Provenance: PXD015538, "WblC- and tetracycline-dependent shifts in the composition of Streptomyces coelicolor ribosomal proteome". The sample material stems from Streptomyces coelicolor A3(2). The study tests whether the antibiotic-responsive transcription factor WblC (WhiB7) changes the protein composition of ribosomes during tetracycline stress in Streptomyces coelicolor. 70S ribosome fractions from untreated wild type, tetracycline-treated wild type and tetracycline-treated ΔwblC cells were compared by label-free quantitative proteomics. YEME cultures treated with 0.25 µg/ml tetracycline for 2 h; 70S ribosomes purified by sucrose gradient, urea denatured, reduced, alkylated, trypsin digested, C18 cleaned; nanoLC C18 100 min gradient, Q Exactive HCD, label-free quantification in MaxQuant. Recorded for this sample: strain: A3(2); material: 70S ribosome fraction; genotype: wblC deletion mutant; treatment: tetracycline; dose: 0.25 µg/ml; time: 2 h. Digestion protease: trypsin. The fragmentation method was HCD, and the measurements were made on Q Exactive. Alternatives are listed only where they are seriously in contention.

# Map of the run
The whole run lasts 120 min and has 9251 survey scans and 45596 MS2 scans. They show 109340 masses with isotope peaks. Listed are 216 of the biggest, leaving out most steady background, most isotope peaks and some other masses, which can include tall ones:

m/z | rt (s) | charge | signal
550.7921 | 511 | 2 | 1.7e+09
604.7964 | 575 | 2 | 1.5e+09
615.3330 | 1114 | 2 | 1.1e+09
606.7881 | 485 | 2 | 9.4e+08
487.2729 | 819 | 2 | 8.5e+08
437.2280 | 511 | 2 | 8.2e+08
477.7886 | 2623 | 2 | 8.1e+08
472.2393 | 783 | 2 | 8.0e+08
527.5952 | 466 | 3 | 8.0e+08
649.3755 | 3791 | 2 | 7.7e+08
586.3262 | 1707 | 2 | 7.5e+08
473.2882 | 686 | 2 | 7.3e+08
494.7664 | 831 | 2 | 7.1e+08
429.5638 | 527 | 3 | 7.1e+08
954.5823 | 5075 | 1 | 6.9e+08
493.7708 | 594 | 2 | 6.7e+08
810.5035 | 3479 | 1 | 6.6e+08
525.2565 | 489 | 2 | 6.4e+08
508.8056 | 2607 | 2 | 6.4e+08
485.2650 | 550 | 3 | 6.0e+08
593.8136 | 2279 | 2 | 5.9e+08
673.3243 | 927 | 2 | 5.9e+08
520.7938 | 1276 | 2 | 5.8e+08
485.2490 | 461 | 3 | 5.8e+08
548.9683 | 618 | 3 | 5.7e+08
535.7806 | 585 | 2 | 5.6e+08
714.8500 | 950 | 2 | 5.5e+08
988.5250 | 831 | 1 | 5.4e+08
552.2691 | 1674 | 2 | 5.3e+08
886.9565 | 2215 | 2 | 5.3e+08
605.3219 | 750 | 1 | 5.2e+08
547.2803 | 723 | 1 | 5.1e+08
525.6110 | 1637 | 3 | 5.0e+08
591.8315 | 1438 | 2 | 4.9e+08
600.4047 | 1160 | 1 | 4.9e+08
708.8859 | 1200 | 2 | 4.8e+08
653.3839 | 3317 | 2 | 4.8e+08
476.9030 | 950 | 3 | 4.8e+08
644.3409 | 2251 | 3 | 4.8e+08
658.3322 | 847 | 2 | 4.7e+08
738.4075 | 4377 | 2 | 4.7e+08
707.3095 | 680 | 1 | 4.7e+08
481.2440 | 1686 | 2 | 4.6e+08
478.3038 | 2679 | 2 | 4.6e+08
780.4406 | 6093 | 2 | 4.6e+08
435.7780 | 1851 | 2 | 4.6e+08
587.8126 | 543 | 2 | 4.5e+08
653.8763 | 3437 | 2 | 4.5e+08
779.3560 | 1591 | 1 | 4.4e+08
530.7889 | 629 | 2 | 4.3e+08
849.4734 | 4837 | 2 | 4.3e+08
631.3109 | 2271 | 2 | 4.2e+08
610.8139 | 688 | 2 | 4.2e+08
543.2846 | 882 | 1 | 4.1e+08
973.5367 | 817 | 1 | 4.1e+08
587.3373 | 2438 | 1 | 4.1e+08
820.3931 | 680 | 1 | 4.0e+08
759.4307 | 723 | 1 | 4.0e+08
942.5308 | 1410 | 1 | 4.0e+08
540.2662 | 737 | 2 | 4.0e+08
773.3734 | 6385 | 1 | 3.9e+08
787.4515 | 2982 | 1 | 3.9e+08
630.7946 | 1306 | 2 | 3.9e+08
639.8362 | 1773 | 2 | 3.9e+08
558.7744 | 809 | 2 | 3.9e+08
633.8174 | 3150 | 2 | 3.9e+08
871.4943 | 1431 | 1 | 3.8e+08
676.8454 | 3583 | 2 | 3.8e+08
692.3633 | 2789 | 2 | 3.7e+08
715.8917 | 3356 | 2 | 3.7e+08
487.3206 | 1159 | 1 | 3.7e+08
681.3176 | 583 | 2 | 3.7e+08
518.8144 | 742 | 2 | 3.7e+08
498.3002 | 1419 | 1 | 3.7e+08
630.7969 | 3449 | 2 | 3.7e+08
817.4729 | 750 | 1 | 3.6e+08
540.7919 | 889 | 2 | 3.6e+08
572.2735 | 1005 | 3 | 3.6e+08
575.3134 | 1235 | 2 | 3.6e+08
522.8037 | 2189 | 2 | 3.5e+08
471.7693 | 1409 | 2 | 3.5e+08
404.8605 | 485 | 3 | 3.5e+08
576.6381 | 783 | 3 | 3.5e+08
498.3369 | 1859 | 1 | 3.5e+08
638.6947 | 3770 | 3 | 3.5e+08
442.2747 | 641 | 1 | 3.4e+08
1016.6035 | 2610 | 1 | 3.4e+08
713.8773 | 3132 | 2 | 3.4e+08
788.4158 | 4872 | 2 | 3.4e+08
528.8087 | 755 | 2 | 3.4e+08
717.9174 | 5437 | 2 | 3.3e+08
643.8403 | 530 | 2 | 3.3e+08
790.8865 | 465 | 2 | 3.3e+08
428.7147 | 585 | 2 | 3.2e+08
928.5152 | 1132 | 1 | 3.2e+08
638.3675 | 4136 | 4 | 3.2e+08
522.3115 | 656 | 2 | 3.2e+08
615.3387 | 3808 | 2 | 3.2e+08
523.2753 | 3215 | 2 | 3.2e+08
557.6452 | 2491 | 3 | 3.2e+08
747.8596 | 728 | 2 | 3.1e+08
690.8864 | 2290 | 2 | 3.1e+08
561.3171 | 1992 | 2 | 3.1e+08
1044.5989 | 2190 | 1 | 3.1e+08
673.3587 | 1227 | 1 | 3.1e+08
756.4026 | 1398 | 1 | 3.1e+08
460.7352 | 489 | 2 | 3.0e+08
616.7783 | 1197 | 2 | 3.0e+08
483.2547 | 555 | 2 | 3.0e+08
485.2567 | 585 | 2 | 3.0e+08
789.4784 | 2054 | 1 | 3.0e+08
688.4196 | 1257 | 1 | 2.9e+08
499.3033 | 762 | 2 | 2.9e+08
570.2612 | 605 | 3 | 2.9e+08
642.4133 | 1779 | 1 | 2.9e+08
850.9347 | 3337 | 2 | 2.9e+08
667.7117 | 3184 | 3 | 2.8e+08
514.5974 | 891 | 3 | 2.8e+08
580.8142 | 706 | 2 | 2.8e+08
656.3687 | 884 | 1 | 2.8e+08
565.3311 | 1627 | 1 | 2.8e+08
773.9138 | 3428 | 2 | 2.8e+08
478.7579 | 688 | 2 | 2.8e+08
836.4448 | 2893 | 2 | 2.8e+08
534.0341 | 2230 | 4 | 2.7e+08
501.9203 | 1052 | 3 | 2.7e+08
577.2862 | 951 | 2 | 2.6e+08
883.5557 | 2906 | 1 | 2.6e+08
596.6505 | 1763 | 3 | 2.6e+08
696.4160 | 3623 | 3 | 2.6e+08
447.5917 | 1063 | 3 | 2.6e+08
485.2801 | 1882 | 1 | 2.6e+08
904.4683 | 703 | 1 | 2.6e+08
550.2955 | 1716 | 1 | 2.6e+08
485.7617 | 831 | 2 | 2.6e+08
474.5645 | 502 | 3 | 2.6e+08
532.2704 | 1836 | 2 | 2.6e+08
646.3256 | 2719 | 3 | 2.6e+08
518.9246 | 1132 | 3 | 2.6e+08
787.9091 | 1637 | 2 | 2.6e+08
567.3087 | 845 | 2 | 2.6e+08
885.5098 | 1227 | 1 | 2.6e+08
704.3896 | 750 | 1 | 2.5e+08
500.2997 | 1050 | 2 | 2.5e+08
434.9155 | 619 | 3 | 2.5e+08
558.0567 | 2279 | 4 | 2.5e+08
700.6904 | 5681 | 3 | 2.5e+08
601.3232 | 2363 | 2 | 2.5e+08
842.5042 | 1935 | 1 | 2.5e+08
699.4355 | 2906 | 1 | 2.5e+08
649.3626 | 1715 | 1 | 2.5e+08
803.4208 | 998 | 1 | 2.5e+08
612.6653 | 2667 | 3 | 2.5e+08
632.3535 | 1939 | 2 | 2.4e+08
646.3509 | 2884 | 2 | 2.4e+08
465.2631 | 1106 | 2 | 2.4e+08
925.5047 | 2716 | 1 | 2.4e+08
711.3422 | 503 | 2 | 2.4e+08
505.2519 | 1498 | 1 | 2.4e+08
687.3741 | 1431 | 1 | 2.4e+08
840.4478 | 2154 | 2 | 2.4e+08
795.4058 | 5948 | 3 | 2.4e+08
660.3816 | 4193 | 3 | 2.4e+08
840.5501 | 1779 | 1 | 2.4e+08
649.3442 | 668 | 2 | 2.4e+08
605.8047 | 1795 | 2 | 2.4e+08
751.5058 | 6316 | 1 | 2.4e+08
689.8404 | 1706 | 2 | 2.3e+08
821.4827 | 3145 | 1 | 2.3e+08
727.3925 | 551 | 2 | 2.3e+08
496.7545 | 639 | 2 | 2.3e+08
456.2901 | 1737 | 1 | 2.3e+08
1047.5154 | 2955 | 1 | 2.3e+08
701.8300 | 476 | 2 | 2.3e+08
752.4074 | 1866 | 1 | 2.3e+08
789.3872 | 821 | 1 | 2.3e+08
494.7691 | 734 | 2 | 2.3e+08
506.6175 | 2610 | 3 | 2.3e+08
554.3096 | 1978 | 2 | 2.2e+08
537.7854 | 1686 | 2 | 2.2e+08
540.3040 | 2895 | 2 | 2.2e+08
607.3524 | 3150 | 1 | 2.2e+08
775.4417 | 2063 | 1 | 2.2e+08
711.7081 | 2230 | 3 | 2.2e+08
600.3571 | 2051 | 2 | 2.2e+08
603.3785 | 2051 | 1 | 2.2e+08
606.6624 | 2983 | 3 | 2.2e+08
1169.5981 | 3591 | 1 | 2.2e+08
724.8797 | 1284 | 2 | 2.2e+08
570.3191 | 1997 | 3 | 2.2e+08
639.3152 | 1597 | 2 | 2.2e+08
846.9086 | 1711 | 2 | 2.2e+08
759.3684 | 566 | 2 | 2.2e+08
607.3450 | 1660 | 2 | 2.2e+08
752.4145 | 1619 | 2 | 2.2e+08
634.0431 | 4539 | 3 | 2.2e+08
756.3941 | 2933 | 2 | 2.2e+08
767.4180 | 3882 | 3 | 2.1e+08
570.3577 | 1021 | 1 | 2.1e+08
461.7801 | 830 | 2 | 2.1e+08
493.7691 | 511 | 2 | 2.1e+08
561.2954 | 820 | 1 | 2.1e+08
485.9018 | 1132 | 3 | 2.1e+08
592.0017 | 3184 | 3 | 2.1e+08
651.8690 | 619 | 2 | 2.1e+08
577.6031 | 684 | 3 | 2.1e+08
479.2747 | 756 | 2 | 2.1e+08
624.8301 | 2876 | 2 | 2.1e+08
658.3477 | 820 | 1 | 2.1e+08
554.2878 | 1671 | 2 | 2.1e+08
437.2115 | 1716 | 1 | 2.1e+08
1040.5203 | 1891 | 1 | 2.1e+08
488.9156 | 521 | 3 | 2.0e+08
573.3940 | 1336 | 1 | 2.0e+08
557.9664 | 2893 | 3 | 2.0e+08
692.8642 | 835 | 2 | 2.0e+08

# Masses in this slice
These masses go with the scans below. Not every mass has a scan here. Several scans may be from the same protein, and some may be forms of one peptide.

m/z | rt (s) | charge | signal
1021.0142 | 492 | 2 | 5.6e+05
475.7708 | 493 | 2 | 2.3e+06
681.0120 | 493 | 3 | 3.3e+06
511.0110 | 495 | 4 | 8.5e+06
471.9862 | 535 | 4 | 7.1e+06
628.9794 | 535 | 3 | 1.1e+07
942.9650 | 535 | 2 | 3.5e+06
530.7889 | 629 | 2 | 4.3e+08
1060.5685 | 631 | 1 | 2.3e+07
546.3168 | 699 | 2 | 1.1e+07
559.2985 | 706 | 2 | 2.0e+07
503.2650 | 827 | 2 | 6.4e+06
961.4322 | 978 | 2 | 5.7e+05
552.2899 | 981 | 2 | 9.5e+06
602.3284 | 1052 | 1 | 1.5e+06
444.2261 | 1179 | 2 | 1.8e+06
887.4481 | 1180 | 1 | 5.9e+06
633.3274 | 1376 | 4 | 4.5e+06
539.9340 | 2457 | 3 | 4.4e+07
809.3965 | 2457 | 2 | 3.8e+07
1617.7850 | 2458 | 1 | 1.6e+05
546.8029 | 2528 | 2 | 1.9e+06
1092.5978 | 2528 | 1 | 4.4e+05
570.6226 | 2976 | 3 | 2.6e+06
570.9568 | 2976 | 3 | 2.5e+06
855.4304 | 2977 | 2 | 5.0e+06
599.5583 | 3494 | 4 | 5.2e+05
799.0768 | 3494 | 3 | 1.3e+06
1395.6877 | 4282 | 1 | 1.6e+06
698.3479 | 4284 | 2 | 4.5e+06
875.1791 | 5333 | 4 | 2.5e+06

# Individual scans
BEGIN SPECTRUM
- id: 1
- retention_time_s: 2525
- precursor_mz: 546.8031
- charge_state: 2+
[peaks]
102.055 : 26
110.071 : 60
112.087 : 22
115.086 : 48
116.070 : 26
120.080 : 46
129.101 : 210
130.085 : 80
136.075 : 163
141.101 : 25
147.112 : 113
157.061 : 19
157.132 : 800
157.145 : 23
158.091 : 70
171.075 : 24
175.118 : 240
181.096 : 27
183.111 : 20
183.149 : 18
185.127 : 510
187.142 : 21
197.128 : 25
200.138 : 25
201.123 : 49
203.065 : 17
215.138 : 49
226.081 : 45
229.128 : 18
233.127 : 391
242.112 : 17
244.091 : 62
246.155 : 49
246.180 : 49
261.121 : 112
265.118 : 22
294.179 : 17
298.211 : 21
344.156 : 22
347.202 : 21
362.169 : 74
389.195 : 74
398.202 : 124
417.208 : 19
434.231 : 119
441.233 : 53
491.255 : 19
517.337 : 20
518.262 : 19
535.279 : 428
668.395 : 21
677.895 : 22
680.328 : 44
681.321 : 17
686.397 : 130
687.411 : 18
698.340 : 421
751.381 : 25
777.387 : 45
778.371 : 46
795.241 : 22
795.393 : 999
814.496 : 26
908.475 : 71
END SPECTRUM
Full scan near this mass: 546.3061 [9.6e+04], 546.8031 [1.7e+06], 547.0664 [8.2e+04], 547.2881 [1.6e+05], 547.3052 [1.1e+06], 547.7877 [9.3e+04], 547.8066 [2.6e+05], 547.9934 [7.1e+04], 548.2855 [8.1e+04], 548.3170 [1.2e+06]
Ion assignments:
- 112.09: imm R-NH3
- 136.08: imm Y
- 157.13: a2
- 158.09: y1-NH3
- 175.12: y1
- 185.13: b2
- 229.13: y2-NH3
- 233.13: internal PY-CO
- 246.16: y2
- 261.12: internal PY
- 265.12: internal YT
- 298.21: b3
- 344.16: internal PYT-H2O
- 347.20: y3
- 362.17: internal PYT
- 389.20: y7-H2O²⁺
- 398.20: y7²⁺
- 417.21: y4-NH3
- 434.23: y4
- 535.28: y5
- 680.33: y6-H2O
- 681.32: y6-NH3
- 698.34: y6
- 777.39: y7-H2O
- 778.37: y7-NH3
- 795.39: y7
- 908.48: y8
Putative peptide: ALLPYTSTAR
Match confidence: very high, 99%

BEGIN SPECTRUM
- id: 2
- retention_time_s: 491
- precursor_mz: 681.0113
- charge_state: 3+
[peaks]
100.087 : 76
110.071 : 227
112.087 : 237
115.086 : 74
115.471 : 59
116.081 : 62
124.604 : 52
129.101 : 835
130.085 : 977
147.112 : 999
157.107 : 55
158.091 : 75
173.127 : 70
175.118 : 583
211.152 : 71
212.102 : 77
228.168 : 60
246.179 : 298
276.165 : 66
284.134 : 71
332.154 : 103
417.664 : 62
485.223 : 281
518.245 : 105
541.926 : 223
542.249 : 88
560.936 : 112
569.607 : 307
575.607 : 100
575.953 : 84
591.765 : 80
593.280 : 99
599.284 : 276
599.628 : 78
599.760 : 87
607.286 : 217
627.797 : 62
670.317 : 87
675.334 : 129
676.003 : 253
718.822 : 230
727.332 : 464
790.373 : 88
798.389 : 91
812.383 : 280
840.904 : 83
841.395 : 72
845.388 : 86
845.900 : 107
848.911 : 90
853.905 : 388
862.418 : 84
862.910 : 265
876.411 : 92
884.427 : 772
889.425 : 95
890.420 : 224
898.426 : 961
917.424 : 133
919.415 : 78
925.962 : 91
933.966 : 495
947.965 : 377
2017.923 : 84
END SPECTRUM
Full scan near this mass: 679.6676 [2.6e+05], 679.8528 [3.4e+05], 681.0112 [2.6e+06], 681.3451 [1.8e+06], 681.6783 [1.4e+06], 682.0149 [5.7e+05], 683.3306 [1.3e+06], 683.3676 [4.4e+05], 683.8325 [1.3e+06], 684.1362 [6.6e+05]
Ion assignments:
- 110.07: imm H
- 112.09: imm R-NH3
- 129.10: y1-H2O
- 130.09: y1-NH3
- 147.11: y1
- 228.17: y2-H2O
- 246.18: y2
- 591.77: b10²⁺
- 675.33: precursor-NH3³⁺
- 718.82: b12-NH3²⁺
- 727.33: b12²⁺
- 812.38: b14²⁺
- 853.91: b15-H2O²⁺
- 862.91: b15²⁺
- 884.43: y16-H2O²⁺
- 889.43: b16-H2O²⁺
- 898.43: b16²⁺
- 917.42: b8
- 933.97: y17-H2O²⁺
- 947.97: b17²⁺
Putative peptide: RVTGNC[Carbamidomethyl]TQHQRDVATAVK
Match confidence: high, 90%

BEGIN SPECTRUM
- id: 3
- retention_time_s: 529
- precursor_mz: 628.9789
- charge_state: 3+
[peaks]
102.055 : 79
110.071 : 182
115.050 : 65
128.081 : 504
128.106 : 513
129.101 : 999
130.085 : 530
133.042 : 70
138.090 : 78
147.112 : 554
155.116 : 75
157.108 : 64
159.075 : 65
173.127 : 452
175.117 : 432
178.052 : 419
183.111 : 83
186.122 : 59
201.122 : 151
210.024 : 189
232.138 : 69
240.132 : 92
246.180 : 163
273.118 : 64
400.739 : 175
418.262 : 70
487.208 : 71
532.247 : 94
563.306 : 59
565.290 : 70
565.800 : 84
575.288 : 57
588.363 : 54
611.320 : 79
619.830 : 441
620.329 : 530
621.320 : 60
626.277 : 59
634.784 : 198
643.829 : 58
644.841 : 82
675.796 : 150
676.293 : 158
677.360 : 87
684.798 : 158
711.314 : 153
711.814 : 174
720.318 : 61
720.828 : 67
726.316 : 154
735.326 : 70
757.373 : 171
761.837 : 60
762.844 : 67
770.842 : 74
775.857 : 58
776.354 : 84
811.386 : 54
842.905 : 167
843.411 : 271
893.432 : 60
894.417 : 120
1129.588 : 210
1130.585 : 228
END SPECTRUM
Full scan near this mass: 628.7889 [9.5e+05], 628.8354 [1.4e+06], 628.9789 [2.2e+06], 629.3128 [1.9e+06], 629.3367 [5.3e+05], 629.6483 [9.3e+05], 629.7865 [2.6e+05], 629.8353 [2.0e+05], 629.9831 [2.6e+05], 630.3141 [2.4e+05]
Ion assignments:
- 110.07: imm H
- 129.10: y1-H2O
- 130.09: y1-NH3
- 133.04: imm C(cam)
- 147.11: y1
- 173.13: a2
- 183.11: b2-H2O
- 201.12: b2
- 240.13: b3-H2O
- 246.18: y2
- 273.12: internal TGN
- 418.26: y4
- 588.36: y6
- 677.36: y12²⁺
- 757.37: y13²⁺
- 775.86: b14-H2O²⁺
- 776.35: b14-H2O²⁺ iso1
- 842.91: y15²⁺
- 843.41: y15²⁺ iso1
- 893.43: y16²⁺
Putative peptide: VTGNC[Carbamidomethyl]TQHQRDVATAVK
Match confidence: very high, 99%

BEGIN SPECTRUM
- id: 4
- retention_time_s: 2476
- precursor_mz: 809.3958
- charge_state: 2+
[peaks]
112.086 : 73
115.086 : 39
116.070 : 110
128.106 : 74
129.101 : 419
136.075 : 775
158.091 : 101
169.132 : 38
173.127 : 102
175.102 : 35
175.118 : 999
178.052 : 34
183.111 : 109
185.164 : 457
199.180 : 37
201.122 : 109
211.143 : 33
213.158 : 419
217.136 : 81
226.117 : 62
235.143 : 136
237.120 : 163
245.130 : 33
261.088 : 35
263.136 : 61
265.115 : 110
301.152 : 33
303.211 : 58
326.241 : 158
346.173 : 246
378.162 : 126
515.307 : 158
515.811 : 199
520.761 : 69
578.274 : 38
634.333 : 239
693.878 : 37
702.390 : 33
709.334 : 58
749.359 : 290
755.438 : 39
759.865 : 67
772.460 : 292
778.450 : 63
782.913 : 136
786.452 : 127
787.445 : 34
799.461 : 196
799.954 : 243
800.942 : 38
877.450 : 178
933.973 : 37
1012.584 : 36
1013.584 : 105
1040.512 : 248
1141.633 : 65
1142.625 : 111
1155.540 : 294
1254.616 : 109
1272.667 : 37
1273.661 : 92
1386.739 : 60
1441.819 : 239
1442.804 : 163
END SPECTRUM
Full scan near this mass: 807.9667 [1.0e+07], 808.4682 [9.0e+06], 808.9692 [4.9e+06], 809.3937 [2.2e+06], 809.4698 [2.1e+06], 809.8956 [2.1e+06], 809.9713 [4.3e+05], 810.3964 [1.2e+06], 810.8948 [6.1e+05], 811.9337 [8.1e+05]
Ion assignments:
- 112.09: imm R-NH3
- 136.08: imm Y
- 158.09: y1-NH3
- 173.13: a2
- 175.12: y1
- 183.11: b2-H2O
- 201.12: b2
- 217.14: internal ML-CO
- 235.14: internal YV-CO
- 237.12: internal TY-CO
- 245.13: internal ML
- 263.14: internal YV
- 265.12: internal TY
- 346.17: b3-H2O
- 378.16: internal YVD
- 520.76: y8²⁺
- 578.27: b5
- 634.33: y5
- 709.33: y11²⁺
- 749.36: y6
- 759.87: y12²⁺
- 877.45: y7
- 1040.51: y8
- 1155.54: y9
- 1254.62: y10
Putative peptide: VTYVDYKDTNMLR
Match confidence: very high, 99%

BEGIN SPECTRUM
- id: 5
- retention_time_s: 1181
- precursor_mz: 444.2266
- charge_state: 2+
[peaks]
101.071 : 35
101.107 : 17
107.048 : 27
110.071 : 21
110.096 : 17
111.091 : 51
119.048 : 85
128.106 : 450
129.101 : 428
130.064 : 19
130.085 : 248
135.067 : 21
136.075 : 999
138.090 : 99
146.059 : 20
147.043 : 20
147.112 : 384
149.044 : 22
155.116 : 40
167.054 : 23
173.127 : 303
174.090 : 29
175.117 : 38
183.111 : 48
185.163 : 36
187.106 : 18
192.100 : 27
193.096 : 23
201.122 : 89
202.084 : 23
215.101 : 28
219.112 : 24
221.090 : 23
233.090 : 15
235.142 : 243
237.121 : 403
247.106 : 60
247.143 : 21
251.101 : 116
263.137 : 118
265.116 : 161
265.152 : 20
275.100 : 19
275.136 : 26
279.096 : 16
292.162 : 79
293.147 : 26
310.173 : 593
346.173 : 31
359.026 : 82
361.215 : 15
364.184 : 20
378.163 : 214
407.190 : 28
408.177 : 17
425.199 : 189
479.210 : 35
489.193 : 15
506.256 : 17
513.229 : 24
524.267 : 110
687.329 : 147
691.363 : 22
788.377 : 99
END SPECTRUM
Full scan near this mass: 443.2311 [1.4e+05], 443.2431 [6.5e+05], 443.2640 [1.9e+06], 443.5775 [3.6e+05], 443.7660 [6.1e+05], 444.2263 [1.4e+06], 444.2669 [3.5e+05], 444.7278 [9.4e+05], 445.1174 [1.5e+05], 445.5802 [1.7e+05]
Against scan 4, this peptide measures about 730.34 Da lighter. Shared peaks include that scan's b2. Moved by the same mass: scan 4's y7 to 147.11 (y1 here), y8 to 310.17 (y2 here), y9 to 425.20 (y3 here), y10 to 524.27 (y4 here).
Ion assignments:
- 101.11: imm K
- 129.10: y1-H2O
- 130.09: y1-NH3
- 136.08: imm Y
- 147.11: y1
- 173.13: a2
- 183.11: b2-H2O
- 187.11: internal VD-CO
- 201.12: b2
- 215.10: internal VD
- 235.14: internal YV-CO
- 237.12: internal TY-CO
- 247.11: internal TY-H2O
- 251.10: internal DY-CO
- 263.14: internal YV
- 265.12: internal TY
- 279.10: internal DY
- 292.16: y2-H2O
- 293.15: y2-NH3
- 310.17: y2
- 346.17: b3-H2O
- 364.18: b3
- 378.16: internal YVD
- 407.19: y3-H2O
- 408.18: y3-NH3
- 425.20: y3
- 479.21: internal TYVD
- 506.26: y4-H2O
- 524.27: y4
- 687.33: y5
- 788.38: y6
Putative peptide: VTYVDYK
Match confidence: very high, 99%

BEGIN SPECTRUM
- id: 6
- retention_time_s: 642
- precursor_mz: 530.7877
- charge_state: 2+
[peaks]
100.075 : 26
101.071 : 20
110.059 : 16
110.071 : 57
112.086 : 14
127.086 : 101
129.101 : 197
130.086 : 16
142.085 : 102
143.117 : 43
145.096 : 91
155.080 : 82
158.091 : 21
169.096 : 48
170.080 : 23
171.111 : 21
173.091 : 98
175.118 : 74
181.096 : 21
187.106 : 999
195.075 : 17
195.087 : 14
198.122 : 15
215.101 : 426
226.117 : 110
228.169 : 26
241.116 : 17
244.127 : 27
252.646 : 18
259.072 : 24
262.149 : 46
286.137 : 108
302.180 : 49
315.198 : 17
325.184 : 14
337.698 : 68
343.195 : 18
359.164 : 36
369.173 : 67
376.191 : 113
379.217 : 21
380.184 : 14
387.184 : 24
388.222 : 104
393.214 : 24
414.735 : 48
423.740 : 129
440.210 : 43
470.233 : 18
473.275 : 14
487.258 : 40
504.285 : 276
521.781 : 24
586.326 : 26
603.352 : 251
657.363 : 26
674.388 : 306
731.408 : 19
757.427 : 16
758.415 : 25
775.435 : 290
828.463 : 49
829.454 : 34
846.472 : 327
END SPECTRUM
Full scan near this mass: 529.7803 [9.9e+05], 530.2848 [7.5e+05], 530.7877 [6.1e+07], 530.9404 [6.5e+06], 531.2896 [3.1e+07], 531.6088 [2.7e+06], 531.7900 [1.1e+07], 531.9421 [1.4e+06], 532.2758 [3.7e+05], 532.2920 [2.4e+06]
Ion assignments:
- 112.09: imm R-NH3
- 143.12: internal VA-CO
- 145.10: internal AT-CO
- 155.08: internal AT-H2O
- 158.09: y1-NH3
- 171.11: internal VA
- 173.09: internal AT
- 175.12: y1
- 187.11: a2
- 215.10: b2
- 226.12: internal ATA-H2O
- 228.17: internal VK
- 244.13: internal ATA
- 262.15: y2
- 286.14: b3
- 302.18: y5²⁺
- 337.70: y6²⁺
- 343.20: b7²⁺
- 359.16: y3-NH3
- 369.17: b4-H2O
- 376.19: y3
- 379.22: y7-H2O²⁺
- 387.18: b4
- 388.22: y7²⁺
- 414.74: y8-H2O²⁺
- 423.74: y8²⁺
- 440.21: b5-H2O
- 473.28: y9²⁺
- 487.26: y4-NH3
- 504.29: y4
- 521.78: precursor-H2O²⁺
- 586.33: y5-NH3
- 603.35: y5
- 657.36: y6-NH3
- 674.39: y6
- 757.43: y7-H2O
- 758.42: y7-NH3
- 775.44: y7
- 828.46: y8-H2O
- 846.47: y8
Putative peptide: DVATAVKNSR
Match confidence: very high, 99%

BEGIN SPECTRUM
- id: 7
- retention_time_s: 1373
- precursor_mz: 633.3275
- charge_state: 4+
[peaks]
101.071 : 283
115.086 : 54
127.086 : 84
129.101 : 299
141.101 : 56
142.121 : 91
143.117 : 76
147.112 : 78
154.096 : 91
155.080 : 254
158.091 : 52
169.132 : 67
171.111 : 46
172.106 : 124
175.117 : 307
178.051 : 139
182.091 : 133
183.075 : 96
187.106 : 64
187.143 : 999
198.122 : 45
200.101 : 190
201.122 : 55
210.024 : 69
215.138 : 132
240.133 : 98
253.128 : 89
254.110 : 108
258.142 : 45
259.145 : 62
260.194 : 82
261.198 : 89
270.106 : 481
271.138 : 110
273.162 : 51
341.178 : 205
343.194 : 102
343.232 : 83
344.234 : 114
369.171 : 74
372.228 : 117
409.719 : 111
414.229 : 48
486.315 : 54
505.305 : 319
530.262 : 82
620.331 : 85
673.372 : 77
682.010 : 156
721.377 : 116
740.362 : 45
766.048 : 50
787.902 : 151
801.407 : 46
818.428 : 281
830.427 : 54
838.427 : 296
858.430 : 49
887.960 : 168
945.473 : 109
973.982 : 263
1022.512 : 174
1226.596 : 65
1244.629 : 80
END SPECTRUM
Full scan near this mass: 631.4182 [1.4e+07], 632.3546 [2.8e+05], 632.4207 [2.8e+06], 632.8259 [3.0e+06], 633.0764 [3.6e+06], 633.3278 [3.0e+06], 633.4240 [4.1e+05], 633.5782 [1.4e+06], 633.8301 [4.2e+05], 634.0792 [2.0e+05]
Ion assignments:
- 101.07: imm Q
- 127.09: internal PG-CO
- 155.08: internal PG
- 158.09: y1-NH3
- 172.11: internal QA-CO
- 175.12: y1
- 187.14: a2
- 200.10: internal QA
- 201.12: internal VT
- 215.14: b2
- 240.13: internal AAP
- 270.11: internal PGD
- 271.14: internal QAA
- 343.19: b3
- 369.17: internal PGDV
- 409.72: y7²⁺
- 414.23: b4
- 505.31: y4
- 620.33: y5
- 682.01: y19³⁺
- 721.38: y6
- 787.90: y14²⁺
- 801.41: y7-NH3
- 818.43: y7
- 838.43: y15²⁺
- 887.96: y16²⁺
- 945.47: y17²⁺
- 973.98: y18²⁺
- 1022.51: y19²⁺
- 1244.63: y11
Putative peptide: TIQAAPGDVTSSRPVTEPTDTTKR at M+2
Match confidence: very high, 99%

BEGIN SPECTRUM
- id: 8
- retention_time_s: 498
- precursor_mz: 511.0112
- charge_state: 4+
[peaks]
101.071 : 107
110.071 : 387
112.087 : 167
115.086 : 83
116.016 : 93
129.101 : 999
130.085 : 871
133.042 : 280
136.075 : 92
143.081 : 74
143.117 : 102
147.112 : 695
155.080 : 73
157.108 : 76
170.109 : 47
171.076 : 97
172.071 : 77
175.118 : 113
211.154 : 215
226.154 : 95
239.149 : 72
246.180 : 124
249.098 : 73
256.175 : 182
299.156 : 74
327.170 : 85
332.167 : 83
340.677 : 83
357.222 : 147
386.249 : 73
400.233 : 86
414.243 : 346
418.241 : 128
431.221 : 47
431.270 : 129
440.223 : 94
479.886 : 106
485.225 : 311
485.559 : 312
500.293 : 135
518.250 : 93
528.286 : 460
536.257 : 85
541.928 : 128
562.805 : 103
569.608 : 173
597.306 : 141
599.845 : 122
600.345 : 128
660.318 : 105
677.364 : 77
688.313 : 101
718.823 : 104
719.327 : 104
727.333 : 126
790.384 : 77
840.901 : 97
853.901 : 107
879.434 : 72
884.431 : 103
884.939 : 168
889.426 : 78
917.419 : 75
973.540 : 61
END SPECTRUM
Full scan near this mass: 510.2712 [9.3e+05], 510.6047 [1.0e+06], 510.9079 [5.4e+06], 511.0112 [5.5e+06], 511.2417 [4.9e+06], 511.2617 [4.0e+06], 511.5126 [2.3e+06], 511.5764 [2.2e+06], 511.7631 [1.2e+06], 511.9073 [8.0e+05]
Same neutral mass as scan 2, in a different charge state and at about the same time. Recurring here: that scan's b8, b12²⁺, y1 and y2.
Ion assignments:
- 101.07: imm Q
- 110.07: imm H
- 112.09: imm R-NH3
- 129.10: y1-H2O
- 130.09: y1-NH3
- 133.04: imm C(cam)
- 147.11: y1
- 170.11: b3-H2O²⁺
- 172.07: internal GN
- 239.15: b2-NH3
- 246.18: y2
- 256.18: b2
- 357.22: b3
- 386.25: a4
- 414.24: b4
- 485.23: b12³⁺
- 485.56: b12³⁺ iso1
- 500.29: a5
- 518.25: b13³⁺
- 528.29: b5
- 541.93: b14³⁺
- 562.81: y10²⁺
- 660.32: a6
- 677.36: y12²⁺
- 688.31: b6
- 718.82: b12-NH3²⁺
- 719.33: b12-NH3²⁺ iso1
- 727.33: b12²⁺
- 853.90: b15-H2O²⁺
- 884.43: y16-H2O²⁺
- 884.94: y16-H2O²⁺ iso1
- 889.43: b16-H2O²⁺
- 917.42: b8
Putative peptide: RVTGNC[Carbamidomethyl]TQHQRDVATAVK
Match confidence: very high, 99%

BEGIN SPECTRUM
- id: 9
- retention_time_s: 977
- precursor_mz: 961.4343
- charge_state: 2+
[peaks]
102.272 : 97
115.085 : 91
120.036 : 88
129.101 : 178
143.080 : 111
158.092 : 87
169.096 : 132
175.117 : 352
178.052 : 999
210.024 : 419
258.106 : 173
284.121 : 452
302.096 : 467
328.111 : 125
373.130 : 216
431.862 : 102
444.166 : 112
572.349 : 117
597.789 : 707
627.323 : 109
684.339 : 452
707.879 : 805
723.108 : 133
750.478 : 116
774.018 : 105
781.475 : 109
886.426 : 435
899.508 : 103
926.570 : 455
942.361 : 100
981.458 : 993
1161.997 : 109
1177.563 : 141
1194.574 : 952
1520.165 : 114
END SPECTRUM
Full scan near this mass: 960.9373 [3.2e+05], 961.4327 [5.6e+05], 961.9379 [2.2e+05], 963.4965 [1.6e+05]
Ion assignments:
- 158.09: y1-NH3
- 175.12: y1
- 258.11: internal DAA
- 284.12: internal PAD
- 302.10: b3
- 373.13: b4
- 444.17: b5
- 597.79: y11²⁺
- 886.43: y8
- 1194.57: y11
Putative peptide: ADDAAPADPPNPEQSAAQR at M+1
Match confidence: high, 90%

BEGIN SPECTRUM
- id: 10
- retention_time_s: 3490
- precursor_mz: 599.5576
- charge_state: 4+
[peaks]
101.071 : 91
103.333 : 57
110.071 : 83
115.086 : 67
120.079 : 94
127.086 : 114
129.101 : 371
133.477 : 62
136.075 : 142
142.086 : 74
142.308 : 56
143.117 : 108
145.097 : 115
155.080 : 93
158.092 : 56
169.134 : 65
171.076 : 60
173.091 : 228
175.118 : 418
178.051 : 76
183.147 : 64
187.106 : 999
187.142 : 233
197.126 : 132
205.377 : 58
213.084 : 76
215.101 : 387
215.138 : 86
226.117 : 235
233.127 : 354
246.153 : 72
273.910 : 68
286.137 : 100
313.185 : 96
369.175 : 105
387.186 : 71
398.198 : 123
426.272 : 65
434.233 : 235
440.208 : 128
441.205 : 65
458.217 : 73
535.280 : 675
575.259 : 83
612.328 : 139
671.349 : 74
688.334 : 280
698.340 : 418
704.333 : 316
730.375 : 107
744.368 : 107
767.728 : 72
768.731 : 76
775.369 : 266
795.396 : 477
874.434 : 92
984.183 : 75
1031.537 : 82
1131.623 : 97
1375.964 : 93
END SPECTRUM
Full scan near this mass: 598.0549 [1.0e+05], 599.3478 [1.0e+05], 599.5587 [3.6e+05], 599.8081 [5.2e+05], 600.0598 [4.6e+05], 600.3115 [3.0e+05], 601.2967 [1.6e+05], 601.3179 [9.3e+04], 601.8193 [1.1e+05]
Against scan 1, the neutral mass is about 1302.61 Da heavier. The peaks in common include scan 1's y1, y2, y4, y5, y6, y7 and y7²⁺.
Ion assignments:
- 136.08: imm Y
- 145.10: internal AT-CO
- 155.08: internal AT-H2O
- 158.09: y1-NH3
- 173.09: internal AT
- 175.12: y1
- 187.11: a2
- 215.10: b2
- 246.15: y2
- 286.14: b3
- 369.18: b4-H2O
- 387.19: b4
- 398.20: y7²⁺
- 434.23: y4
- 440.21: b5-H2O
- 458.22: b5
- 535.28: y5
- 612.33: y11²⁺
- 698.34: y6
- 744.37: b14²⁺
- 795.40: y7
Putative peptide: DVATAVKN[Deamidated]SREMALLPYTSTAR
Match confidence: high, 90%

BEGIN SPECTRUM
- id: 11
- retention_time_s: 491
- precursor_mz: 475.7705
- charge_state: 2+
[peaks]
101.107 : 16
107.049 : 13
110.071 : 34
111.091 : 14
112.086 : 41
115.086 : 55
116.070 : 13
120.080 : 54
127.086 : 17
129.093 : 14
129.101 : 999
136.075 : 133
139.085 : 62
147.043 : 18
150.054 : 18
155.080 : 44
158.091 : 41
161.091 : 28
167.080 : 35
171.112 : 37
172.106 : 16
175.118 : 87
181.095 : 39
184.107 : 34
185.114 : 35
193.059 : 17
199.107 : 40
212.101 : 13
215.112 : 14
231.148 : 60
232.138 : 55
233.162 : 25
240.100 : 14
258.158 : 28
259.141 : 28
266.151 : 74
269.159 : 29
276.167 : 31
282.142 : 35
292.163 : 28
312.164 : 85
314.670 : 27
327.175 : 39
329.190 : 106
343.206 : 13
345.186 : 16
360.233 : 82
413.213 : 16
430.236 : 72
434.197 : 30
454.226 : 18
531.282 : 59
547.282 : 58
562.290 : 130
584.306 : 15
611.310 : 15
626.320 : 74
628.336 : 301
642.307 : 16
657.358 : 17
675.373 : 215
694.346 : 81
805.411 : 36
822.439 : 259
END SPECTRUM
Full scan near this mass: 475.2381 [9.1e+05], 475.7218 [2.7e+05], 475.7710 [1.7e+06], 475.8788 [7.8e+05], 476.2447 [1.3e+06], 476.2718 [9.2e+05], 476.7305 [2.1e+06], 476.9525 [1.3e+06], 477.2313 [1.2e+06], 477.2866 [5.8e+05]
Ion assignments:
- 101.11: a1
- 112.09: imm R-NH3
- 120.08: imm F
- 129.10: y1-H2O
- 258.16: b2-H2O
- 259.14: b2-NH3
- 276.17: b2
- 343.21: y3-NH3
- 360.23: y3
- 562.29: y5
- 657.36: y6-H2O
- 675.37: y6
- 805.41: y7-NH3
- 822.44: y7
Putative peptide: KFISDRGK
Match confidence: very high, 98%

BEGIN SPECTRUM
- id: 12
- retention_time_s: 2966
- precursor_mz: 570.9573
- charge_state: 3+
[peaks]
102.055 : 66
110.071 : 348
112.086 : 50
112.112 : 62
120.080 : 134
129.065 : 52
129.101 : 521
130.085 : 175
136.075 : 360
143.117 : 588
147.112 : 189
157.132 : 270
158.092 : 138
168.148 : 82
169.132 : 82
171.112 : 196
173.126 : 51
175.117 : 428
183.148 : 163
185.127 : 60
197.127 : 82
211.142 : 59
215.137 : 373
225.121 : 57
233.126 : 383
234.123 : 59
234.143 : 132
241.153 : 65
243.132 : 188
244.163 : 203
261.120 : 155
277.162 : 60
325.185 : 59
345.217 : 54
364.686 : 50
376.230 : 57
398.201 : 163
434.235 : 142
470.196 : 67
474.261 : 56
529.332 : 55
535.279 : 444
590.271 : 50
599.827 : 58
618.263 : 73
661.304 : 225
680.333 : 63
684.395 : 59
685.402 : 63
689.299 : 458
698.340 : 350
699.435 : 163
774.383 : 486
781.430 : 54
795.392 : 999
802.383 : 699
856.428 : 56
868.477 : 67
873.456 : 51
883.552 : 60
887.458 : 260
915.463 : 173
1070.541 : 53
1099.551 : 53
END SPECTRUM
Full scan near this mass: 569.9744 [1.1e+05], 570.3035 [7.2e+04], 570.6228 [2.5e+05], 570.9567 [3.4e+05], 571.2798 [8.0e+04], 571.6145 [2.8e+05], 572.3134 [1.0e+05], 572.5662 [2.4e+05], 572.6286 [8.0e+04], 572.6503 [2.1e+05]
Ion assignments:
- 102.06: imm E
- 112.09: imm R-NH3
- 136.08: imm Y
- 158.09: y1-NH3
- 175.12: y1
- 398.20: y7²⁺
- 434.24: y4
- 470.20: b4-NH3
- 535.28: y5
- 590.27: a5
- 618.26: b5
- 661.30: a6
- 680.33: y6-H2O
- 689.30: b6
- 698.34: y6
- 774.38: a7
- 795.39: y7
- 802.38: b7
- 915.46: b8
Putative peptide: NSREMALLPYTSTAR at M+1
Match confidence: very high, 99%

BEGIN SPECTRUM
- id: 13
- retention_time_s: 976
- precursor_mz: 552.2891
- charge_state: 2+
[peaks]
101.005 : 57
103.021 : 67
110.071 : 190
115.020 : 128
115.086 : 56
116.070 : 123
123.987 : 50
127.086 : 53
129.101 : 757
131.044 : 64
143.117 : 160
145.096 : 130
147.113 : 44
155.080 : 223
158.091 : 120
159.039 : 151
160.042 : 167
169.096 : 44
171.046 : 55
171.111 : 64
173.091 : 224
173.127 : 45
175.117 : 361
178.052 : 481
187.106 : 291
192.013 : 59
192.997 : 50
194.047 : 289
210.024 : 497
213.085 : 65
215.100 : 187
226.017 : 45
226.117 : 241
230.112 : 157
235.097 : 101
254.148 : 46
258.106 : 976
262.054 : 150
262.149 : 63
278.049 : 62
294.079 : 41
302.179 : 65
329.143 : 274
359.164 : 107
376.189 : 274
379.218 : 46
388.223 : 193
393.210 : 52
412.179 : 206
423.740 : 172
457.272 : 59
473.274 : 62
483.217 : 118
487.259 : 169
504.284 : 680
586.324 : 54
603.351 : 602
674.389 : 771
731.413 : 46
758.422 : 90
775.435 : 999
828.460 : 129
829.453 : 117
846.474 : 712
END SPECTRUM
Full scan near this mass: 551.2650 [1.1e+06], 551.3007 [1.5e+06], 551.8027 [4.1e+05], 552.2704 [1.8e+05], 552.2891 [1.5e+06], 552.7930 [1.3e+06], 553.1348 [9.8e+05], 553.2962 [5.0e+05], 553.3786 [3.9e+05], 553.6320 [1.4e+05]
Against scan 6, the neutral mass is about 43.00 Da heavier. Shared peaks include scan 6's y5, y5²⁺, y6, y7, y7²⁺, y8, y8²⁺ and y9²⁺. Shifted by that mass: that scan's b2 to 258.11, b3 to 329.14.
Ion assignments:
- 131.04: a1
- 143.12: internal VA-CO
- 145.10: internal AT-CO
- 155.08: internal AT-H2O
- 158.09: y1-NH3
- 159.04: b1
- 171.11: internal VA
- 173.09: internal AT
- 175.12: y1
- 230.11: a2
- 258.11: b2
- 262.15: y2
- 302.18: y5²⁺
- 329.14: b3
- 359.16: y3-NH3
- 376.19: y3
- 379.22: y7-H2O²⁺
- 388.22: y7²⁺
- 412.18: b4-H2O
- 423.74: y8²⁺
- 473.27: y9²⁺
- 483.22: b5-H2O
- 487.26: y4-NH3
- 504.28: y4
- 586.32: y5-NH3
- 603.35: y5
- 674.39: y6
- 775.44: y7
- 828.46: y8-H2O
- 829.45: y8-NH3
- 846.47: y8
Putative peptide: [Carbamyl]-DVATAVKNSR
Match confidence: high, 90%

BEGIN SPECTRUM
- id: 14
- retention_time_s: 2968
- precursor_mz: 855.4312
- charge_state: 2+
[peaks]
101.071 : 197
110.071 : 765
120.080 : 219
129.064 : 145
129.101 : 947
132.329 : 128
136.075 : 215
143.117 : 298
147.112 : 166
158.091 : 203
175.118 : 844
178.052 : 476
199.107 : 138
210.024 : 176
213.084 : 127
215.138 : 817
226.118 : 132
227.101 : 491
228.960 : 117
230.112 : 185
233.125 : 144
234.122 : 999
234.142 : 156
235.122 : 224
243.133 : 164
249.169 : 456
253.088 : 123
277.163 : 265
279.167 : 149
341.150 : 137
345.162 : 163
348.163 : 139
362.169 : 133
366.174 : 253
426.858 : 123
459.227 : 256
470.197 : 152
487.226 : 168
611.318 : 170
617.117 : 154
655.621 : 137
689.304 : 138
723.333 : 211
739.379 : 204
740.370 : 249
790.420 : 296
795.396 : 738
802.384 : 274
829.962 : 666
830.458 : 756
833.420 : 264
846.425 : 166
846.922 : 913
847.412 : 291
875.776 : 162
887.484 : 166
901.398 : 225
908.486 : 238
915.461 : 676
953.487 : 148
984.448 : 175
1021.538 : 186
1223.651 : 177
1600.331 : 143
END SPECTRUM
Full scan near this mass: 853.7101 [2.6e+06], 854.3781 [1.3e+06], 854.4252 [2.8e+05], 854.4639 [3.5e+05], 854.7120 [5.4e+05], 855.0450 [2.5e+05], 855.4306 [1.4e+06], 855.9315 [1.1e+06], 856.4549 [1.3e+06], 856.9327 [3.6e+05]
Against scan 1, the neutral mass is about 617.26 Da heavier. Shared peaks include scan 1's y1, y7 and y8. Moved by the same mass: that scan's b2 to 802.38 (b7 here), b3 to 915.46 (b8 here).
Ion assignments:
- 136.08: imm Y
- 158.09: y1-NH3
- 175.12: y1
- 341.15: b3-NH3
- 362.17: internal PYT
- 459.23: a4
- 470.20: b4-NH3
- 487.23: b4
- 689.30: b6
- 795.40: y7
- 802.38: b7
- 846.43: precursor-H2O²⁺
- 846.92: precursor-NH3²⁺
- 908.49: y8
- 915.46: b8
- 1223.65: y11
Putative peptide: NSREMALLPYTSTAR
Match confidence: high, 90%

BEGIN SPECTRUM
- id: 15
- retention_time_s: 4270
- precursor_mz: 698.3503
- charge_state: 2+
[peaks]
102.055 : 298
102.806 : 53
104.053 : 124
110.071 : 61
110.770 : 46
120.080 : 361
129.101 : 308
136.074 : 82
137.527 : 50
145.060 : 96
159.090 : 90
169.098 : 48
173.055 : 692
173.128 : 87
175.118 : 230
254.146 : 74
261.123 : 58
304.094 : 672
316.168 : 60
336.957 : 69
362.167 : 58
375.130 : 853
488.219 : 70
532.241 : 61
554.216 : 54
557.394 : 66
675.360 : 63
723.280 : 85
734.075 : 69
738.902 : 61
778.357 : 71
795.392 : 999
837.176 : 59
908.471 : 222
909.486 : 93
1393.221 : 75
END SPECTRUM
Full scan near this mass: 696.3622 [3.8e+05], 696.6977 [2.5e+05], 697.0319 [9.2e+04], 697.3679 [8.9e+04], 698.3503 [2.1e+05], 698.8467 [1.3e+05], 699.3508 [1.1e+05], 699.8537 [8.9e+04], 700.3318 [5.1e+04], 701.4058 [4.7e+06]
Compared with scan 1, this peptide measures about 303.09 Da heavier. Shared peaks include scan 1's y1, y7 and y8. Moved by the same mass: that scan's b2 to 488.22 (b4 here).
Ion assignments:
- 102.06: imm E
- 104.05: imm M
- 136.07: imm Y
- 145.06: a1
- 173.06: b1
- 175.12: y1
- 261.12: internal PY
- 304.09: b2
- 316.17: internal MAL
- 362.17: internal PYT
- 375.13: b3
- 488.22: b4
- 778.36: y7-NH3
- 795.39: y7
- 908.47: y8
Putative peptide: [Carbamyl]-EMALLPYTSTAR
Match confidence: high, 90%

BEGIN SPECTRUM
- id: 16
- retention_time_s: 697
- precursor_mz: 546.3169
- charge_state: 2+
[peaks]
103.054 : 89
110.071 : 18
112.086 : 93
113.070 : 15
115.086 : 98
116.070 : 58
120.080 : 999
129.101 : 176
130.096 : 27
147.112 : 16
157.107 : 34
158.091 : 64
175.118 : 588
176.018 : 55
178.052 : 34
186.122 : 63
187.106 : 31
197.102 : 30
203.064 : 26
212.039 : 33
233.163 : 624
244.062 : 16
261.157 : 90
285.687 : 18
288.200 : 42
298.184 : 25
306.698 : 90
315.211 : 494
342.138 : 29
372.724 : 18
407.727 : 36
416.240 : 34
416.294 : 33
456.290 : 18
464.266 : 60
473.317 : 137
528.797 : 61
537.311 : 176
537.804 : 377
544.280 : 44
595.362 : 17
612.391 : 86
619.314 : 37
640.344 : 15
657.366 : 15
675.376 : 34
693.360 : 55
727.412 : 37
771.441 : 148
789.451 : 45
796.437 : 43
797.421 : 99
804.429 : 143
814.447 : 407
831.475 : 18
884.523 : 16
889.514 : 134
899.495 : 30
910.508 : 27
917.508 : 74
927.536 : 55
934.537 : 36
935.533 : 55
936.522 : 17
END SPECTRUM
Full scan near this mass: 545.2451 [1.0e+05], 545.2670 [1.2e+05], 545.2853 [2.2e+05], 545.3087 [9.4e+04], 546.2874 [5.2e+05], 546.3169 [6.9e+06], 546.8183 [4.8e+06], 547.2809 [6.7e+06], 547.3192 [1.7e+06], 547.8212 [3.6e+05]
Ion assignments:
- 112.09: imm R-NH3
- 120.08: imm F
- 157.11: y1-H2O
- 158.09: y1-NH3
- 175.12: y1
- 186.12: internal GK
- 203.06: internal SD
- 233.16: a2
- 261.16: b2
- 288.20: y2
- 306.70: y5-NH3²⁺
- 315.21: y5²⁺
- 372.72: y6²⁺
- 407.73: y7-NH3²⁺
- 416.24: y7²⁺
- 416.29: y3
- 456.29: y4-NH3
- 464.27: y8-NH3²⁺
- 473.32: y4
- 537.31: precursor-H2O²⁺
- 537.80: precursor-NH3²⁺
- 612.39: y5-NH3
- 619.31: b5
- 727.41: y6-NH3
- 804.43: b7
- 814.45: y7-NH3
- 831.48: y7
- 889.51: a8
- 899.50: b8-H2O
- 917.51: b8
- 927.54: y8-NH3
Putative peptide: FISDRGKIR
Match confidence: very high, 99%

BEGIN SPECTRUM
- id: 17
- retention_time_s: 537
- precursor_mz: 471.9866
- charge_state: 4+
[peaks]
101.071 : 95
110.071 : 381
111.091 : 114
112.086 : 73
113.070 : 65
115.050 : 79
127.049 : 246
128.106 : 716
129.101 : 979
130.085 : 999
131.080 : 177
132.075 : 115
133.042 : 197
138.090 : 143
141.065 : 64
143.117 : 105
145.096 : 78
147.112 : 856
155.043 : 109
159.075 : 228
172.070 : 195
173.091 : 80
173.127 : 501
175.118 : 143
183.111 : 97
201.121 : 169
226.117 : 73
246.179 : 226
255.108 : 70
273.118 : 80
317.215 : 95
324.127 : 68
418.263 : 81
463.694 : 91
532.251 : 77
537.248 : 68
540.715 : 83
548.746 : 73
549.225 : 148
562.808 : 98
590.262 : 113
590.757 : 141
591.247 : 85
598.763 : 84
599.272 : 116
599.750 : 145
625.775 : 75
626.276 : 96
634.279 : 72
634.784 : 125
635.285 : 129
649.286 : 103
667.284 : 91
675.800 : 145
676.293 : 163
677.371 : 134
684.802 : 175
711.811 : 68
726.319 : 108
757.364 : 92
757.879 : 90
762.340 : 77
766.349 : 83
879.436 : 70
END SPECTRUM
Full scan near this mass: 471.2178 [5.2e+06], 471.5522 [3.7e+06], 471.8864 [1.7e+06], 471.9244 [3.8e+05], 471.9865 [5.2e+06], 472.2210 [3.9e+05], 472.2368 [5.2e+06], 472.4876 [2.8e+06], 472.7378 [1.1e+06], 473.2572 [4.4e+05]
The same neutral mass as scan 3, in a different charge state and at about the same time. Recurring here: scan 3's b2, y1, y2, y4 and y13²⁺.
Ion assignments:
- 101.07: imm Q
- 110.07: imm H
- 112.09: imm R-NH3
- 129.10: y1-H2O
- 130.09: y1-NH3
- 133.04: imm C(cam)
- 147.11: y1
- 173.13: a2
- 183.11: b2-H2O
- 201.12: b2
- 246.18: y2
- 255.11: internal TGN-H2O
- 273.12: internal TGN
- 317.22: y3
- 418.26: y4
- 537.25: internal HQRD
- 562.81: y10²⁺
- 649.29: b11²⁺
- 757.36: y13²⁺
Putative peptide: VTGNC[Carbamidomethyl]TQHQRDVATAVK
Match confidence: very high, 98%

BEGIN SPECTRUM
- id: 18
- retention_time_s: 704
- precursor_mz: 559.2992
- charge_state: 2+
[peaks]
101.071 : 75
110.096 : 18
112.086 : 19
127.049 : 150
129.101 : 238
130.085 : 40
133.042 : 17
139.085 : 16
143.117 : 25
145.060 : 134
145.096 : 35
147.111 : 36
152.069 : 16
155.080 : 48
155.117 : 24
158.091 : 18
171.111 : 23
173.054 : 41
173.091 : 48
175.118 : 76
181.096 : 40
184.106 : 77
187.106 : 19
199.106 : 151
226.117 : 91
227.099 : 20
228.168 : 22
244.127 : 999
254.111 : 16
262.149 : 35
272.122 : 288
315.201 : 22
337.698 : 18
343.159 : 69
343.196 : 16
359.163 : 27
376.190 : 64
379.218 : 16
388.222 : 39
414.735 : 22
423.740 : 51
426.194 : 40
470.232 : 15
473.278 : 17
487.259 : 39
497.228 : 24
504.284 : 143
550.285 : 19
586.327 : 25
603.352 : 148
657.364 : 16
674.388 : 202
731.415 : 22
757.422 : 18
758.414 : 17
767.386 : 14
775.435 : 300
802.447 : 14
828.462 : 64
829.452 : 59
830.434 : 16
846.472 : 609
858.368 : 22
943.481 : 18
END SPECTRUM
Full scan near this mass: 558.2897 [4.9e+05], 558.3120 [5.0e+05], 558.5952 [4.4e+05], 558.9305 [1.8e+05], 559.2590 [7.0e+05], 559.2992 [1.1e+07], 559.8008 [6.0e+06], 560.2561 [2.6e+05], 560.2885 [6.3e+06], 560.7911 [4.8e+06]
Relative to scan 6, this peptide measures about 57.02 Da heavier. The peaks in common include that scan's y5, y6, y6²⁺, y7, y7²⁺, y8, y8²⁺ and y9²⁺. Moved by the same mass: that scan's b2 to 272.12, b3 to 343.16.
Ion assignments:
- 112.09: imm R-NH3
- 143.12: internal VA-CO
- 145.06: a1
- 145.10: internal AT-CO
- 155.08: internal AT-H2O
- 158.09: y1-NH3
- 171.11: internal VA
- 173.05: b1
- 173.09: internal AT
- 175.12: y1
- 228.17: internal VK
- 244.13: a2
- 254.11: b2-H2O
- 262.15: y2
- 272.12: b2
- 337.70: y6²⁺
- 343.16: b3
- 343.20: internal VATA
- 359.16: y3-NH3
- 376.19: y3
- 379.22: y7-H2O²⁺
- 388.22: y7²⁺
- 414.74: y8-H2O²⁺
- 423.74: y8²⁺
- 426.19: b4-H2O
- 473.28: y9²⁺
- 487.26: y4-NH3
- 497.23: b5-H2O
- 504.28: y4
- 586.33: y5-NH3
- 603.35: y5
- 657.36: y6-NH3
- 674.39: y6
- 757.42: y7-H2O
- 758.41: y7-NH3
- 775.44: y7
- 828.46: y8-H2O
- 829.45: y8-NH3
- 846.47: y8
- 943.48: b9
Putative peptide: [Carbamidomethyl]-DVATAVKNSR
Match confidence: moderate, 80%
Lower-ranked matches: D[Carbamidomethyl]VATAVKNSR (very low, 5%)
The fragments leave the site open.

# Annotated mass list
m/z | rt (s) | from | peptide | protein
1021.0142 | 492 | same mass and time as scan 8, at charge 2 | RVTGNC[Carbamidomethyl]TQHQRDVATAVK | rpsR1
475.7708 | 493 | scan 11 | KFISDRGK | rpsR1
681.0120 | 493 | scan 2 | RVTGNC[Carbamidomethyl]TQHQRDVATAVK | rpsR1
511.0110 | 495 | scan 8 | RVTGNC[Carbamidomethyl]TQHQRDVATAVK | rpsR1
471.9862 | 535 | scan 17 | VTGNC[Carbamidomethyl]TQHQRDVATAVK | rpsR1
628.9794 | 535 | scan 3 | VTGNC[Carbamidomethyl]TQHQRDVATAVK | rpsR1
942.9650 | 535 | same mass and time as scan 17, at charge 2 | VTGNC[Carbamidomethyl]TQHQRDVATAVK | rpsR1
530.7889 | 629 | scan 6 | DVATAVKNSR | rpsR1
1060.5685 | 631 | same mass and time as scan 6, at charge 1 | DVATAVKNSR | rpsR1
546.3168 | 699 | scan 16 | FISDRGKIR | rpsR1
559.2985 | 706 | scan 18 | [Carbamidomethyl]-DVATAVKNSR (site uncertain) | rpsR1
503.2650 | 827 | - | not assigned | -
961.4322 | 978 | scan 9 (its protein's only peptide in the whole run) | ADDAAPADPPNPEQSAAQR at M+1 | tatA (rests on one peptide)
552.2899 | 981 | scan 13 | [Carbamyl]-DVATAVKNSR | rpsR1
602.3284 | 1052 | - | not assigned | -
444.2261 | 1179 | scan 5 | VTYVDYK | rpsR1 (or a close relative)
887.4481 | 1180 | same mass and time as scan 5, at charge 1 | VTYVDYK | rpsR1 (or a close relative)
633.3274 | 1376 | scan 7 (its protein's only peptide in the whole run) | TIQAAPGDVTSSRPVTEPTDTTKR at M+2 | tatA (rests on one peptide)
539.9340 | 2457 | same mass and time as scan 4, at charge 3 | VTYVDYKDTNMLR | rpsR1
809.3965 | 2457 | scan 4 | VTYVDYKDTNMLR | rpsR1
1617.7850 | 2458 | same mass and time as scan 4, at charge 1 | VTYVDYKDTNMLR | rpsR1
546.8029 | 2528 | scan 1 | ALLPYTSTAR | rpsR1
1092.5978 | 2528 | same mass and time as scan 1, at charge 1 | ALLPYTSTAR | rpsR1
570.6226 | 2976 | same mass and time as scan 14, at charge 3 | NSREMALLPYTSTAR | rpsR1
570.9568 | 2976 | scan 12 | NSREMALLPYTSTAR at M+1 | rpsR1
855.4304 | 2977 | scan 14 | NSREMALLPYTSTAR | rpsR1
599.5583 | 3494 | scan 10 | DVATAVKN[Deamidated]SREMALLPYTSTAR | rpsR1
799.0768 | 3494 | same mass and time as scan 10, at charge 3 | DVATAVKN[Deamidated]SREMALLPYTSTAR | rpsR1
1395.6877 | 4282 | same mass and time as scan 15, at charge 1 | [Carbamyl]-EMALLPYTSTAR | rpsR1
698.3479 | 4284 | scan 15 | [Carbamyl]-EMALLPYTSTAR | rpsR1
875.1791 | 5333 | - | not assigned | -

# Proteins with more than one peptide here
- Scans 1, 2, 3, 4, 5, 6, 8, 10, 11, 12, 13, 14, 15, 16, 17 and 18: 11 peptides of Small ribosomal subunit protein bS18A (rpsR1, P66470). These scans cover residues 21-43 and 46-78 of its 78 residues. 1 of the peptides could also come from a close relative.
- Scans 7 and 9: 2 peptides of Sec-independent protein translocase protein TatA (tatA, Q9RJ68). These scans cover residues 53-95 of its 95 residues.